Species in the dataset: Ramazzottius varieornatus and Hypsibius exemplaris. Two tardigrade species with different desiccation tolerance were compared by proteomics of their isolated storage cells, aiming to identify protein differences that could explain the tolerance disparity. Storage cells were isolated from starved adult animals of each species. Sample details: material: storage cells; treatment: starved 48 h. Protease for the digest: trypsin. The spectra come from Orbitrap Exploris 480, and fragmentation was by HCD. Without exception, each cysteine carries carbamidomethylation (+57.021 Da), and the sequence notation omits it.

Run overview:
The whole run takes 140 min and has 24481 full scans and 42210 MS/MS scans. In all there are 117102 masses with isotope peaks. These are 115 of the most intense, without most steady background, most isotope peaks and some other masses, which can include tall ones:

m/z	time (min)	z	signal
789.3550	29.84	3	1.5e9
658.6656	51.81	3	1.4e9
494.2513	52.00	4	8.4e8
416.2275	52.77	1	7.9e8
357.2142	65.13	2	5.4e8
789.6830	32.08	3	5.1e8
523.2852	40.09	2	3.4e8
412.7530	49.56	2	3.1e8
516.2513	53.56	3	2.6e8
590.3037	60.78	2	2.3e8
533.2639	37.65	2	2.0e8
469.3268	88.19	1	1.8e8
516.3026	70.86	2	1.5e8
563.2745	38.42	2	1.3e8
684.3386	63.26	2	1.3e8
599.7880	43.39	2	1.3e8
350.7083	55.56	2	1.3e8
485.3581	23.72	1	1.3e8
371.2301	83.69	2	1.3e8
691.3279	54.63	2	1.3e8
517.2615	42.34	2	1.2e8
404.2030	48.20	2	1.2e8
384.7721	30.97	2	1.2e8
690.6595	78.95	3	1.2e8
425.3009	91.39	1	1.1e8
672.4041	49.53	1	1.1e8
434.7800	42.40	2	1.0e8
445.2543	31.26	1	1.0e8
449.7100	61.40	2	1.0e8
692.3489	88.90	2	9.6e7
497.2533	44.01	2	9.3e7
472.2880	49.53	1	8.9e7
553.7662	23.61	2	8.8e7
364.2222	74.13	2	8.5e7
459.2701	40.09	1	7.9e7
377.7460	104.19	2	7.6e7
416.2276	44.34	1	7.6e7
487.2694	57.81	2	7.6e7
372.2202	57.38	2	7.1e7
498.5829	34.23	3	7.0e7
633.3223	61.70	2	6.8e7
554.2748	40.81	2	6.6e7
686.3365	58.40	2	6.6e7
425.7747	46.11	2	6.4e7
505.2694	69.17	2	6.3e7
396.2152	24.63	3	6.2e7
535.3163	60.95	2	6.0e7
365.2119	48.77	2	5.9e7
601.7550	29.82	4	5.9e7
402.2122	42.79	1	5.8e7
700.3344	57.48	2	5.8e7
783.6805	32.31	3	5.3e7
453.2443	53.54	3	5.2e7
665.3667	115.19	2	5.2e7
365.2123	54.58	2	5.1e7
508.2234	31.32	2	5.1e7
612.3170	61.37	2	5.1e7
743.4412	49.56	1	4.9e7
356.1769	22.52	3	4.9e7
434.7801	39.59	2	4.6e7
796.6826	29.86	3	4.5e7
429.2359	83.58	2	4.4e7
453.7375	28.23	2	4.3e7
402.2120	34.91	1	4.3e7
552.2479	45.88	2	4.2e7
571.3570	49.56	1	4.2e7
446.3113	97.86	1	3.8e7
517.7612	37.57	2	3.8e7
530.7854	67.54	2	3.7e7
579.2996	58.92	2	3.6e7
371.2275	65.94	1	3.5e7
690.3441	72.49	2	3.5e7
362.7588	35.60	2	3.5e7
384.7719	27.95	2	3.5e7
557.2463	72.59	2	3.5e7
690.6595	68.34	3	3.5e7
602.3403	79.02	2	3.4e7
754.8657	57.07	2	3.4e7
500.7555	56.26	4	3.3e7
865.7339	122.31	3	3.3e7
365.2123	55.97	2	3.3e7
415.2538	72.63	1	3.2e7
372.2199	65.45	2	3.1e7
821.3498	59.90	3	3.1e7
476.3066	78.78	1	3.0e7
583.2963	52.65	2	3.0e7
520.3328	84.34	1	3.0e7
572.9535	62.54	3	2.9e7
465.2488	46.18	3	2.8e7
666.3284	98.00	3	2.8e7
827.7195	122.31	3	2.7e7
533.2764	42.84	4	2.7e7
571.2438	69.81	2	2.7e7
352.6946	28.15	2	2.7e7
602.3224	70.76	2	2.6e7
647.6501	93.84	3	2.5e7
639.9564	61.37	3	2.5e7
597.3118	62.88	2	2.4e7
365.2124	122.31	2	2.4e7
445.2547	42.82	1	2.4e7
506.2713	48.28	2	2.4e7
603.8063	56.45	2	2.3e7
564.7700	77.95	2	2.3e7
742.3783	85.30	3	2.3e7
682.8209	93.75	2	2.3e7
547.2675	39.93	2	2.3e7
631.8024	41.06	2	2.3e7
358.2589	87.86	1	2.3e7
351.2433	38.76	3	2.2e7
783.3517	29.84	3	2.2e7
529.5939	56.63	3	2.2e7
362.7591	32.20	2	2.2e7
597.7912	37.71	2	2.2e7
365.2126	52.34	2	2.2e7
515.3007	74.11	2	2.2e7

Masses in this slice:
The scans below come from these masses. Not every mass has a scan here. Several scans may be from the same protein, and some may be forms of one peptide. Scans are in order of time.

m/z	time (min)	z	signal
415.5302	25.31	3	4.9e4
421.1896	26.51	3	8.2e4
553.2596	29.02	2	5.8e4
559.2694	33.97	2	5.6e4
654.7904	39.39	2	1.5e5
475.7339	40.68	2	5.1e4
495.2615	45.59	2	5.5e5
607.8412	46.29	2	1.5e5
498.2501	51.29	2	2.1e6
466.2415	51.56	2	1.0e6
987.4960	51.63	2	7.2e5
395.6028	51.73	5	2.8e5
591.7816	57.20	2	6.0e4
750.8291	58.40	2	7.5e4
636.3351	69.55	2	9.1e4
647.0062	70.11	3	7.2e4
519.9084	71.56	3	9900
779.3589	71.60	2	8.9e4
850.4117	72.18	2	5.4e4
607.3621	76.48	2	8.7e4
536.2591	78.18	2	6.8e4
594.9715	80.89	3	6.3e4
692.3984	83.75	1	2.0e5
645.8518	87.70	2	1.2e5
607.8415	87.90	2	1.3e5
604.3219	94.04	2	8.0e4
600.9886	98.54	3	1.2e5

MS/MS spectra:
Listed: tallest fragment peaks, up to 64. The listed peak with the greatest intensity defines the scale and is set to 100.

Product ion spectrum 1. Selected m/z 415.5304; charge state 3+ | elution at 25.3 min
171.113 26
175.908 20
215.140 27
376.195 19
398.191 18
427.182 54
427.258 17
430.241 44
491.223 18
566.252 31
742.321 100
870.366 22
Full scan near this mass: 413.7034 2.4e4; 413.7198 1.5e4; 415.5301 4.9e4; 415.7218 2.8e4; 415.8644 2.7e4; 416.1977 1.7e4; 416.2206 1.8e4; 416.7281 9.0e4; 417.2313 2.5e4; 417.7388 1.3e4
Match: LGGFQGGHDNSR
Estimated probability: 0.99
Fragment annotation: 742.321 y7; 427.182 y8-17^2+; 566.252 y11^2+; 171.113 b2; 376.195 y3; 491.223 y4

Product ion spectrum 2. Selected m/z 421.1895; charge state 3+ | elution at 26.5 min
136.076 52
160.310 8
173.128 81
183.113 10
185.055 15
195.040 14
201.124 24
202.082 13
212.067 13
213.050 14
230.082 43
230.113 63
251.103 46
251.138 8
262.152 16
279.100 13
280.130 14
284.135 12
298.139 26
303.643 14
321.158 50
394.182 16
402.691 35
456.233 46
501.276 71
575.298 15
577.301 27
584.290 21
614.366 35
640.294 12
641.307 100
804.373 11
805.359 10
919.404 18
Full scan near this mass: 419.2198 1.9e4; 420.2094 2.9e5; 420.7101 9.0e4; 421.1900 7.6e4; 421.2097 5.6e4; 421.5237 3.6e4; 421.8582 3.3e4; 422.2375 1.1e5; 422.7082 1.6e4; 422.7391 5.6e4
Match: DNIDYGQGHSR
Estimated probability: 0.99
Fragment annotation: 641.307 y6; 136.076 Imm-Y; 321.158 y6^2+; 456.233 y4; 251.103 internal DY-28; 230.082 b2; 402.691 y7^2+; 584.290 y5; 919.404 y8; 262.152 y2; 394.182 y7-17^2+; 213.050 b2-17; 279.100 internal DY; 202.082 a2; 212.067 b2-18; 284.135 y5-17^2+; 804.373 y7

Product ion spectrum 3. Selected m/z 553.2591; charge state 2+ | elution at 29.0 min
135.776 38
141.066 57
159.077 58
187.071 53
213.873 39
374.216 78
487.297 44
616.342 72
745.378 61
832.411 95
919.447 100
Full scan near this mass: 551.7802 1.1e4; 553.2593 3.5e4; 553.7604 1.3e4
Match: ADSSEELQAR
Estimated probability: 0.99
Fragment annotation: 919.447 y8; 832.411 y7; 374.216 y3; 616.342 y5; 745.378 y6; 159.077 a2; 187.071 b2; 487.297 y4

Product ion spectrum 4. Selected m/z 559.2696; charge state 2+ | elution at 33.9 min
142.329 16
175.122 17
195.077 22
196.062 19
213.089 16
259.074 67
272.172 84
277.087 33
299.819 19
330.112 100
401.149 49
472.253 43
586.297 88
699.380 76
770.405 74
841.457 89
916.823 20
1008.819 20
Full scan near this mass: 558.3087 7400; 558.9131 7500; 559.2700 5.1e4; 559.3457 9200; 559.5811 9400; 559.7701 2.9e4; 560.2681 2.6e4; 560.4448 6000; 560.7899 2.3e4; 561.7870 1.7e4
Match: EM(ox)AALNAEPR
Estimated probability: 0.99
Fragment annotation: 330.112 b3-18; 841.457 y8; 586.297 y5; 272.172 y2; 699.380 y6; 259.074 b2-18; 401.149 b4-18; 472.253 y4; 277.087 b2; 175.122 y1; 213.089 b2-64

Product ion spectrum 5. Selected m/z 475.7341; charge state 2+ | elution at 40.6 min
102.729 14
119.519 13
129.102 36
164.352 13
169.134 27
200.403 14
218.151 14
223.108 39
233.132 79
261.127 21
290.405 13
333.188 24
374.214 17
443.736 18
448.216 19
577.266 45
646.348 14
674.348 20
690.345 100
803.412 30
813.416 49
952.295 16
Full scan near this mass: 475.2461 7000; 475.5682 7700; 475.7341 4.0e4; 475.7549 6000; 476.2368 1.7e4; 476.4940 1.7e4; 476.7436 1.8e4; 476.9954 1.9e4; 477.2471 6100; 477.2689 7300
Match: M(ox)LLEDASR
Estimated probability: 0.99
Fragment annotation: 690.345 y6; 233.132 a2; 577.266 y5; 333.188 y3; 261.127 b2; 448.216 y4; 443.736 p-64^2+; 374.214 b3

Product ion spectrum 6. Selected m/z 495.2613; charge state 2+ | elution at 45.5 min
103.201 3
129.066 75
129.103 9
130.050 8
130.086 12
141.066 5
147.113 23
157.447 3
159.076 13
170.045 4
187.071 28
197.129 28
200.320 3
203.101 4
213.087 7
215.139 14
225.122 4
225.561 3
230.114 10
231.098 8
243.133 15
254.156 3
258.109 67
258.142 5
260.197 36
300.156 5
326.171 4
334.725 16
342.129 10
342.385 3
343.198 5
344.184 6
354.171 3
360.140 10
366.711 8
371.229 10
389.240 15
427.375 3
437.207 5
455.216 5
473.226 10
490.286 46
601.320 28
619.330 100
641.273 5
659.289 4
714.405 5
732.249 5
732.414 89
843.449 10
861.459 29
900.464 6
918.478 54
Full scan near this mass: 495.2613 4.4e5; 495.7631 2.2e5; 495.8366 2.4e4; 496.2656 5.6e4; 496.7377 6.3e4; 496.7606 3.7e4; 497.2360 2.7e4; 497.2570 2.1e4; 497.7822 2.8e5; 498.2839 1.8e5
Match: AGEIETELK
Estimated probability: 0.99
Fragment annotation: 619.330 y5; 732.414 y6; 129.066 b2; 258.109 b3; 918.478 y8; 490.286 y4; 260.197 y2; 861.459 y7; 187.071 internal GE; 601.320 y5-18; 147.113 y1; 243.133 internal EI; 389.240 y3; 215.139 internal EI-28; 159.076 internal GE-28; 130.086 y1-17; 843.449 y7-18; 371.229 y3-18; 360.140 internal ETE; 230.114 a3; 342.129 internal ETE-18; 473.226 internal EIET; 129.103 y1-18; 366.711 y6^2+; 231.098 internal ET; 213.087 internal ET-18; 344.184 internal IET; 900.464 y8-18; 300.156 internal GEI; 714.405 y6-18; 326.171 internal IET-18; 225.122 internal EI-18; 203.101 internal ET-28

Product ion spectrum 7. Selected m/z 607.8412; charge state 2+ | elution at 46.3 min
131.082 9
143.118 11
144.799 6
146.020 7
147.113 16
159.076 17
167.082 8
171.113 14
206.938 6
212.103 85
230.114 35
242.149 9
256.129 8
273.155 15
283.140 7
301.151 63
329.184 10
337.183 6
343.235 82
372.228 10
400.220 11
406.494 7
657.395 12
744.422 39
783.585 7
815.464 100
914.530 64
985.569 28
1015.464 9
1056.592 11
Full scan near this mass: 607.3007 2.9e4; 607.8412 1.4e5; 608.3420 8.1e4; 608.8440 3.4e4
Match: ASAAVASNSLPVK
Estimated probability: 0.99
Fragment annotation: 815.464 y8; 212.103 b3-18; 343.235 y3; 914.530 y9; 301.151 b4; 744.422 y7; 230.114 b3; 985.569 y10; 159.076 b2; 147.113 y1; 273.155 a4; 171.113 internal AV; 657.395 y6; 400.220 b5; 143.118 internal AV-28; 329.184 internal SAAV; 372.228 a5; 131.082 a2; 242.149 internal AAV; 283.140 b4-18

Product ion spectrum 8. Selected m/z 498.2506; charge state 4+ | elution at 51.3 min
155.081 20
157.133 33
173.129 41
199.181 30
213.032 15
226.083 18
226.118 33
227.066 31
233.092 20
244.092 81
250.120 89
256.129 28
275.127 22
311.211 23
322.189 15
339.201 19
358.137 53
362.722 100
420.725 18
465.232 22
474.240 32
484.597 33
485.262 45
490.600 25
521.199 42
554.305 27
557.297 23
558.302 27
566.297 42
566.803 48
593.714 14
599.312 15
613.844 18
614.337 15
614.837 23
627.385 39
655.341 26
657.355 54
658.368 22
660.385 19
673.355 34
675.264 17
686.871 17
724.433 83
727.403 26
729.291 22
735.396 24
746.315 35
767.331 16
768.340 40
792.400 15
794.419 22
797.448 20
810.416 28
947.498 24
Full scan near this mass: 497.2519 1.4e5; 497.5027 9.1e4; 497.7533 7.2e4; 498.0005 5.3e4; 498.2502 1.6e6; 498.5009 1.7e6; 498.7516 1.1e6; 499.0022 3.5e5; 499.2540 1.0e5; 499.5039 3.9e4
Match: DQNYPGAIAIHH(ox)PNVAEK
Estimated probability: 0.35
Competing matches: DQNYPGAIAIHHP(ox)NVAEK (0.20); DQNYPGAIAIH(ox)HPNVAEK (0.20)
The fragments leave the site open.
Fragment annotation, assuming the first: 244.092 b2; 657.355 y6; 358.137 b3; 566.803 y10^2+ 13C; 566.297 y10^2+; 521.199 b4; 746.315 b7; 226.118 internal PGA; 474.240 y8^2+; 227.066 b2-17; 810.416 y7; 490.600 y14^3+; 735.396 y14^2+; 557.297 y10-18^2+; 465.232 y8-18^2+; 658.368 y12^2+; 729.291 b7-17; 339.201 internal PGAI; 613.844 y11-18^2+; 226.083 b2-18; 686.871 y13^2+; 675.264 b6; 792.400 y7-18; 614.337 y11-17^2+; 322.189 internal AIH

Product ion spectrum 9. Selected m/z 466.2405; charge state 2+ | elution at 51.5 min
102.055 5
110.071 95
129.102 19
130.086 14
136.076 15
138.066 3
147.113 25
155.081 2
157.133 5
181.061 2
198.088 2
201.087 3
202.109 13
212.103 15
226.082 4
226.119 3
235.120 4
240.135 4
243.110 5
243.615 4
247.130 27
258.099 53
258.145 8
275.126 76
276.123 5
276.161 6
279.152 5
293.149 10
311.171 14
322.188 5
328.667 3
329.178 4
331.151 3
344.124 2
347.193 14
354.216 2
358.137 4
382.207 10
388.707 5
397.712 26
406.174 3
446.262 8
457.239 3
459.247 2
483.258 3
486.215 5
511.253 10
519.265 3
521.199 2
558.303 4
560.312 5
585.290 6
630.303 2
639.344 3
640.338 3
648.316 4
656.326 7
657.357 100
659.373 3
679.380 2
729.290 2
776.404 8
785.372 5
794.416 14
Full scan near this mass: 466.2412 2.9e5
Match: HHPNVAEK
Estimated probability: 0.99
Fragment annotation: 657.357 y6; 110.071 Imm-H; 275.126 b2; 247.130 a2; 397.712 y7^2+; 147.113 y1; 129.102 y1-18; 212.103 internal PN; 130.086 y1-17; 311.171 internal PNV; 347.193 y3; 794.416 y7; 511.253 internal PNVAE; 293.149 b5^2+; 382.207 internal PNVA; 258.145 y2-18; 776.404 y7-18; 446.262 y4; 656.326 b6; 585.290 b5; 102.055 Imm-E; 785.372 b7; 388.707 y7-18^2+; 243.615 b4^2+; 235.120 internal HP; 328.667 b6^2+; 201.087 internal AE; 639.344 y6-18; 457.239 p-18^2+

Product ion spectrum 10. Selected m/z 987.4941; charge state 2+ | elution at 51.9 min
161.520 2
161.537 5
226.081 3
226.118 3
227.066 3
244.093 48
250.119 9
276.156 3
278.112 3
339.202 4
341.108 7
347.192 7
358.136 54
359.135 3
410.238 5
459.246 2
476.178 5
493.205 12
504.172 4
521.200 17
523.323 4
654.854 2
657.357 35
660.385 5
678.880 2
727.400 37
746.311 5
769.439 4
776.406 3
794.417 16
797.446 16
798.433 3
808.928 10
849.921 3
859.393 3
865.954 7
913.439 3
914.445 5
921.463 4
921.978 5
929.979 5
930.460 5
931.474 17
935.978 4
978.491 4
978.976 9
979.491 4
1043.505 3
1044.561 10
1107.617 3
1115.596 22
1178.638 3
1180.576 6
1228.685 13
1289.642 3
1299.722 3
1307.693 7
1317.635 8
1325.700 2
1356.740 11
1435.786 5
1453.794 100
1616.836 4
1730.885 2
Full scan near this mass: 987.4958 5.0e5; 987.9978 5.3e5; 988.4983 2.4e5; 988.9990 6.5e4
Against scan 9, this peptide measures about 1042.51 Da heavier. Recurring here: scan 9's y3, y6 and y7. Shifted by that mass, divided by the ion's charge: scan 9's b2 to 1317.635 (b12 here), b6^2+ to 849.921 (b16^2+ here).
Match: DQNYPGAIAIHHPNVAEK
Estimated probability: 0.99
Fragment annotation: 1453.794 y14; 358.136 b3; 244.093 b2; 727.400 y14^2+; 657.357 y6; 1115.596 y10; 521.200 b4; 931.474 y8; 794.417 y7; 1228.685 y11; 493.205 a4; 1356.740 y13; 808.928 y15^2+; 1044.561 y9; 250.119 internal NY-28; 978.976 p-17^2+; 1317.635 b12; 865.954 y16^2+; 347.192 y3; 341.108 b3-17; 1180.576 b11; 410.238 internal PGAIA; 929.979 y17^2+; 1435.786 y14-18; 914.445 b17^2+; 746.311 b7; 921.463 y17-17^2+; 504.172 b4-17; 339.202 internal PGAI; 978.491 p-18^2+; 523.323 internal PGAIAI; 776.406 y7-18; 1289.642 a12; 227.066 b2-17; 1299.722 y12; 226.118 internal PGA; 859.393 b8; 276.156 y2; 226.081 b2-18; 278.112 internal NY; 849.921 b16^2+; 678.880 y13^2+; 1730.885 y16; 459.246 internal AIHH

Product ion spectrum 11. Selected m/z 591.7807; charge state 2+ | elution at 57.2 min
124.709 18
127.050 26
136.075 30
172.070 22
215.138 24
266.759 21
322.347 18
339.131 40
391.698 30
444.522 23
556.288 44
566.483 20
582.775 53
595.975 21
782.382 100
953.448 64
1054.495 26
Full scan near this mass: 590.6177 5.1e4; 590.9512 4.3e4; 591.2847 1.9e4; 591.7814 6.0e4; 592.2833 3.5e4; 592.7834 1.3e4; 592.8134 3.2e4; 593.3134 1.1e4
Match: QTGNPEFFSR
Estimated probability: 0.90
Fragment annotation: 782.382 y6; 953.448 y8; 582.775 p-18^2+; 556.288 y4; 391.698 y6^2+; 1054.495 y9; 172.070 internal GN

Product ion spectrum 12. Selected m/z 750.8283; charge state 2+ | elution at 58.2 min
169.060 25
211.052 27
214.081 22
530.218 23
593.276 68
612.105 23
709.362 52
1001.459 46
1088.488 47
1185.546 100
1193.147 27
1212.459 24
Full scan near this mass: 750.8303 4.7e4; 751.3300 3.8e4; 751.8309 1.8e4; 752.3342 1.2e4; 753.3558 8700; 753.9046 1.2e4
Match: EGEPSYESFQAEK
Estimated probability: 0.90
Fragment annotation: 1185.546 y10; 593.276 y10^2+; 1088.488 y9; 1001.459 y8; 169.060 b2-18

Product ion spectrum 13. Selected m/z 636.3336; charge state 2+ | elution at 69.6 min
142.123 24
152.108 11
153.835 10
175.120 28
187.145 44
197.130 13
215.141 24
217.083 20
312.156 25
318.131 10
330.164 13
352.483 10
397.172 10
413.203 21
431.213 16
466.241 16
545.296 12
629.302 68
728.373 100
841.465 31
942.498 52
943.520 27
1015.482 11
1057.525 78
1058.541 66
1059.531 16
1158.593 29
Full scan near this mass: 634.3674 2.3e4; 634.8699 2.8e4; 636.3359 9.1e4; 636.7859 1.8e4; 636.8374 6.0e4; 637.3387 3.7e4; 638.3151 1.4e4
Match: LTDTLVYYQR
Estimated probability: 0.99
Fragment annotation: 728.373 y5; 1057.525 y8; 629.302 y4; 942.498 y7; 187.145 a2; 841.465 y6; 1158.593 y9; 175.120 y1; 312.156 b3-18; 215.141 b2; 413.203 b4-18; 217.083 internal TD; 431.213 b4; 466.241 y3; 330.164 b3; 197.130 b2-18; 318.131 internal TDT

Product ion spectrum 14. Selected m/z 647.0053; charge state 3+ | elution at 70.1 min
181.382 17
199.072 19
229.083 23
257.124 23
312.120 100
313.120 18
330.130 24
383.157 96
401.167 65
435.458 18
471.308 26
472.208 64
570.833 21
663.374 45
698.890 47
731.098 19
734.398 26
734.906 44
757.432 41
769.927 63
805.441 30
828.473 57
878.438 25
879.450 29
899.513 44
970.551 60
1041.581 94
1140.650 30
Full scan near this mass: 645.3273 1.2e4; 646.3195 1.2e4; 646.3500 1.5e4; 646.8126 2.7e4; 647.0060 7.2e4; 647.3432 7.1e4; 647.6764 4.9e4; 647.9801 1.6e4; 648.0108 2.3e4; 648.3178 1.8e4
Match: (ac)-ADTAAAAGQVAAAANATPAKR
Estimated probability: 0.99
Fragment annotation: 312.120 b3-18; 383.157 b4-18; 1041.581 y11; 401.167 b4; 472.208 b5; 769.927 y17^2+; 970.551 y10; 828.473 y8; 698.890 y15^2+; 663.374 y14^2+; 899.513 y9; 734.906 y16^2+ 13C; 757.432 y7; 805.441 y18^2+; 1140.650 y12; 471.308 y4; 734.398 y16^2+; 330.130 b3; 229.083 b2; 257.124 internal AGQ; 570.833 y12^2+

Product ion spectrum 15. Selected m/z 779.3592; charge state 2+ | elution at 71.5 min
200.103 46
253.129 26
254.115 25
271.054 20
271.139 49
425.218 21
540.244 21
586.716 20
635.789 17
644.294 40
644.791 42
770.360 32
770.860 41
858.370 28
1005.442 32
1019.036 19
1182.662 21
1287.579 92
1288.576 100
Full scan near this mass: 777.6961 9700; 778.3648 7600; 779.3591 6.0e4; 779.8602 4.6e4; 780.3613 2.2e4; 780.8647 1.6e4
Match: QAAPGQFNGFDYSR
Estimated probability: 0.90
Fragment annotation: 1288.576 y11 13C; 1287.579 y11; 271.139 b3; 200.103 b2; 644.791 y11^2+ 13C; 770.860 p-18^2+ 13C; 644.294 y11^2+; 1005.442 y8; 770.360 p-18^2+; 858.370 y7; 253.129 b3-18; 254.115 b3-17; 425.218 b5; 540.244 y4; 635.789 y11-17^2+

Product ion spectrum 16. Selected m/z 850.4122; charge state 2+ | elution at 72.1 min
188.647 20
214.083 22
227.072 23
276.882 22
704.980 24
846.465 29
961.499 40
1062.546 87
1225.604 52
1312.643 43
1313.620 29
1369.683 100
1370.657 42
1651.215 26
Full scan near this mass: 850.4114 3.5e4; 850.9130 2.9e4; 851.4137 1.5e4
Match: GSSVGSYTDSTGLDVVR
Estimated probability: 0.90
Fragment annotation: 1369.683 y13; 1062.546 y10; 1225.604 y11; 1312.643 y12; 961.499 y9; 846.465 y8; 214.083 b3-18

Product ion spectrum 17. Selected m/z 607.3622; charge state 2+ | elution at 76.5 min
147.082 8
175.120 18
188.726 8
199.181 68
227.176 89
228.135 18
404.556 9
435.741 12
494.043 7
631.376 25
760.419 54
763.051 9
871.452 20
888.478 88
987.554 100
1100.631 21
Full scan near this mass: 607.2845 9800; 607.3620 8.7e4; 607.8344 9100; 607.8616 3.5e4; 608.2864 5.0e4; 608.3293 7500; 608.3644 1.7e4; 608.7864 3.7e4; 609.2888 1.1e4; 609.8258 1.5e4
Match: ILVQETILER
Estimated probability: 0.99
Fragment annotation: 987.554 y8; 227.176 b2; 888.478 y7; 199.181 a2; 760.419 y6; 631.376 y5; 1100.631 y9; 871.452 y7-17; 175.120 y1; 228.135 internal VQ; 435.741 y7-18^2+

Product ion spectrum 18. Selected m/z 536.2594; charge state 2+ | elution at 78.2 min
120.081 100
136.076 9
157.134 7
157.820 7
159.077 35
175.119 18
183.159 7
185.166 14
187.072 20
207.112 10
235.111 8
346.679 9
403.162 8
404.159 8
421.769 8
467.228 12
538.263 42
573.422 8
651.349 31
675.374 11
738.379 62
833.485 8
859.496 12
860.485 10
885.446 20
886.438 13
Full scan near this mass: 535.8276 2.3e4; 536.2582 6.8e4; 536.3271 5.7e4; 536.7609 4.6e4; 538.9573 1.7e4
Match: DAFSLAYER
Estimated probability: 0.98
Fragment annotation: 120.081 Imm-F; 738.379 y6; 538.263 y4; 159.077 a2; 651.349 y5; 187.072 b2; 885.446 y7; 175.119 y1; 467.228 y3; 136.076 Imm-Y; 403.162 b4-18

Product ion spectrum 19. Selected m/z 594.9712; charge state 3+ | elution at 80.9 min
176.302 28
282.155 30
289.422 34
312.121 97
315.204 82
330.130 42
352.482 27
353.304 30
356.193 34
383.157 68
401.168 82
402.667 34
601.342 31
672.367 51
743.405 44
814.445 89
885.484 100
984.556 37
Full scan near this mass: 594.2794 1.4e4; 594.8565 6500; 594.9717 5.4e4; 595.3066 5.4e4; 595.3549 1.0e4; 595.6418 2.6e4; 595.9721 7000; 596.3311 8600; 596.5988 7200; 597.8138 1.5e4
Relative to scan 14, the neutral mass is about 156.10 Da lighter. The peaks in common include scan 14's b3 and b4. Moved by the same mass: scan 14's y4 to 315.204 (y3 here), y7 to 601.342 (y6 here), y8 to 672.367 (y7 here), y9 to 743.405 (y8 here), y10 to 814.445 (y9 here).
Match: (ac)-ADTAAAAGQVAAAANATPAK
Estimated probability: 0.90
Fragment annotation: 885.484 y10; 312.121 b3-18; 814.445 y9; 401.168 b4; 315.204 y3; 383.157 b4-18; 672.367 y7; 743.405 y8; 330.130 b3; 984.556 y11; 356.193 internal AGQV; 601.342 y6

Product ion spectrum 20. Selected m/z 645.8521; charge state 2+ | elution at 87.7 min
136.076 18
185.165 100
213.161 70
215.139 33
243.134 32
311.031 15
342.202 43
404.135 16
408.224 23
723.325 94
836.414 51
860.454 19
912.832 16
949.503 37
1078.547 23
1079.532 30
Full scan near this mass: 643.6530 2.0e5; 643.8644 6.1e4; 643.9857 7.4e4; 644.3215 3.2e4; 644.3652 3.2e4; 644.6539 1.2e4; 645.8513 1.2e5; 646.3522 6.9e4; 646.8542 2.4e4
Match: VLELIGEENFK
Estimated probability: 0.99
Fragment annotation: 185.165 a2; 723.325 y6; 213.161 b2; 836.414 y7; 342.202 b3; 949.503 y8; 215.139 internal LE-28; 243.134 internal LE; 1078.547 y9; 408.224 y3

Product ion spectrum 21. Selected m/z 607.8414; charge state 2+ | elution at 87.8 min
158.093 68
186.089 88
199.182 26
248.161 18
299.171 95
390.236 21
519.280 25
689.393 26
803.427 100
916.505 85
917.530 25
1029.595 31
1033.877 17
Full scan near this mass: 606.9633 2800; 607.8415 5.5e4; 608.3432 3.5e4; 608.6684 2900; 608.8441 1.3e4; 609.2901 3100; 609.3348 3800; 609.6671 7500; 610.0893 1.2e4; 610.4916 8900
Match: NALINAVEAATK
Estimated probability: 0.99
Fragment annotation: 803.427 y8; 299.171 b3; 186.089 b2; 916.505 y9; 158.093 a2; 1029.595 y10; 689.393 y7; 519.280 y5; 390.236 y4; 248.161 y2

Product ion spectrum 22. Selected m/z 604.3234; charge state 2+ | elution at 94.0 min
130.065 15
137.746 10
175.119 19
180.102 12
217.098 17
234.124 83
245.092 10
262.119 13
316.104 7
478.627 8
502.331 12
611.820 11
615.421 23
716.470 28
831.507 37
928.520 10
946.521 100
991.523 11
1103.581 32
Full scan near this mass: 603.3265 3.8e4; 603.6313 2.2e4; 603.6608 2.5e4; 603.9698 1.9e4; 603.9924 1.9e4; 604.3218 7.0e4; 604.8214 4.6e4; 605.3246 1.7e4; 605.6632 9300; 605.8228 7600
Match: NFDDTLTLIR
Estimated probability: 0.90
Fragment annotation: 946.521 y8; 234.124 a2; 831.507 y7; 716.470 y6; 615.421 y5; 175.119 y1; 262.119 b2; 502.331 y4; 245.092 b2-17; 928.520 y8-18

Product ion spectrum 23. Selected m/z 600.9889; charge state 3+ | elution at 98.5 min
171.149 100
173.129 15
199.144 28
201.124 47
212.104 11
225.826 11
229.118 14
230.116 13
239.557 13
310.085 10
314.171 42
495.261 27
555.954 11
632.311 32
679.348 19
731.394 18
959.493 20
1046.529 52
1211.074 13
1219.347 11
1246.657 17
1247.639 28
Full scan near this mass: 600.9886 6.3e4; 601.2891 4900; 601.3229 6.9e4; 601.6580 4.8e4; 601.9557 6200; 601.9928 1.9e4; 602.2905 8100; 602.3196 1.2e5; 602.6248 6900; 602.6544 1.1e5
Match: VVDIQTVSDLVHAYNK
Estimated probability: 0.99
Fragment annotation: 171.149 a2; 1046.529 y9; 201.124 internal TV; 314.171 b3; 632.311 y5; 199.144 b2; 495.261 y4; 959.493 y8; 679.348 y12-17^2+; 731.394 y6; 1246.657 y11; 173.129 internal TV-28; 229.118 internal DI; 230.116 internal QT; 212.104 internal QT-18

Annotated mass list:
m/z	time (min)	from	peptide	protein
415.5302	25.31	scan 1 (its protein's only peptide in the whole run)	LGGFQGGHDNSR	LsmAD domain-containing protein (A0A9X6RJJ3) (rests on one peptide)
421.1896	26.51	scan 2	DNIDYGQGHSR	Microsomal triglyceride transfer protein large subunit (A0A1W0WJY7)
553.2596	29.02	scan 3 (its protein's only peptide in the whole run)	ADSSEELQAR	Alpha-soluble NSF attachment protein (A0A1W0X993) (rests on one peptide)
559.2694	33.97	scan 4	EM(ox)AALNAEPR	Aldehyde dehydrogenase family 16 member A1 (A0A9X6NHS4)
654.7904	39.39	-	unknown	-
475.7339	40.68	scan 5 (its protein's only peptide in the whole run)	M(ox)LLEDASR	Basement membrane proteoglycan (A0A9X6NGM7) (rests on one peptide)
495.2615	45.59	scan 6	AGEIETELK	alanine transaminase (A0A1W0X048)
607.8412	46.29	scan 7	ASAAVASNSLPVK	Uncharacterized protein (A0A1W0WT66)
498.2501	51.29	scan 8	DQNYPGAIAIHH(ox)PNVAEK (only a guess)	Protease 1 (P15636) of Achromobacter lyticus, a contaminant, if the peptide is right
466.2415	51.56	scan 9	HHPNVAEK	Protease 1 (P15636) of Achromobacter lyticus, a contaminant
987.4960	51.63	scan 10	DQNYPGAIAIHHPNVAEK	Protease 1 (P15636) of Achromobacter lyticus, a contaminant
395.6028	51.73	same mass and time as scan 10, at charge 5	DQNYPGAIAIHHPNVAEK	Protease 1 (P15636) of Achromobacter lyticus, a contaminant
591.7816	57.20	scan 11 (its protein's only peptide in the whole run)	QTGNPEFFSR	Uncharacterized protein (A0A9X6NMD8) (rests on one peptide)
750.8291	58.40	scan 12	EGEPSYESFQAEK	alanine transaminase (A0A1W0X048)
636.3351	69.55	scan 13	LTDTLVYYQR	Sorting nexin-6 (A0A1W0WZ40)
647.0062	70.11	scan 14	(ac)-ADTAAAAGQVAAAANATPAKR	Histone (A0A1W0WME9)
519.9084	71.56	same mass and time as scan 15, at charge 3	QAAPGQFNGFDYSR	cystathionine gamma-lyase (A0A1W0X8Z2)
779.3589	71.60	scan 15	QAAPGQFNGFDYSR	cystathionine gamma-lyase (A0A1W0X8Z2)
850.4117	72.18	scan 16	GSSVGSYTDSTGLDVVR	alanine transaminase (A0A1W0X048)
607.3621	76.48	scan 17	ILVQETILER	Aldehyde dehydrogenase family 16 member A1 (A0A9X6NHS4)
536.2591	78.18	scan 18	DAFSLAYER	Microsomal triglyceride transfer protein large subunit (A0A1W0WJY7)
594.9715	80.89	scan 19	(ac)-ADTAAAAGQVAAAANATPAK	Histone (A0A1W0WME9)
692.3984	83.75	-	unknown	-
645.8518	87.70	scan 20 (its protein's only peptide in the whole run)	VLELIGEENFK	Mitochondrial proton/calcium exchanger protein (A0A9X6NCR5) (rests on one peptide)
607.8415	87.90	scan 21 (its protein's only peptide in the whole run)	NALINAVEAATK	Pyrroline-5-carboxylate reductase (A0A1W0X437) (rests on one peptide)
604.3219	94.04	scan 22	NFDDTLTLIR	Microsomal triglyceride transfer protein large subunit (A0A1W0WJY7)
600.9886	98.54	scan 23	VVDIQTVSDLVHAYNK	cystathionine gamma-lyase (A0A1W0X8Z2)

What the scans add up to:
- Scans 2, 18 and 22: 3 peptides of Microsomal triglyceride transfer protein large subunit (BV898_10389, A0A1W0WJY7). These scans cover residues 172-182, 257-266 and 607-615 of its 897 residues.
- Scans 4 and 17: 2 peptides of Aldehyde dehydrogenase family 16 member A1 (BV898_18532, A0A9X6NHS4). These scans cover residues 244-253 and 306-315 of its 808 residues.
- Scans 6, 12 and 16: 3 peptides of alanine transaminase (BV898_05365, A0A1W0X048). These scans cover residues 57-65, 129-145 and 378-390 of its 508 residues.
- Scans 9 and 10: 2 peptides of Protease 1 (P15636, Achromobacter lyticus), a common contaminant. These scans cover residues 343-360 of its 653 residues. Scan 8 may belong here too.
- Scans 14 and 19: 2 peptides of Histone (BV898_09539, A0A1W0WME9). These scans cover residues 2-22 of its 99 residues.
- Scans 15 and 23: 2 peptides of cystathionine gamma-lyase (BV898_02213, A0A1W0X8Z2). These scans cover residues 107-120 and 224-239 of its 474 residues.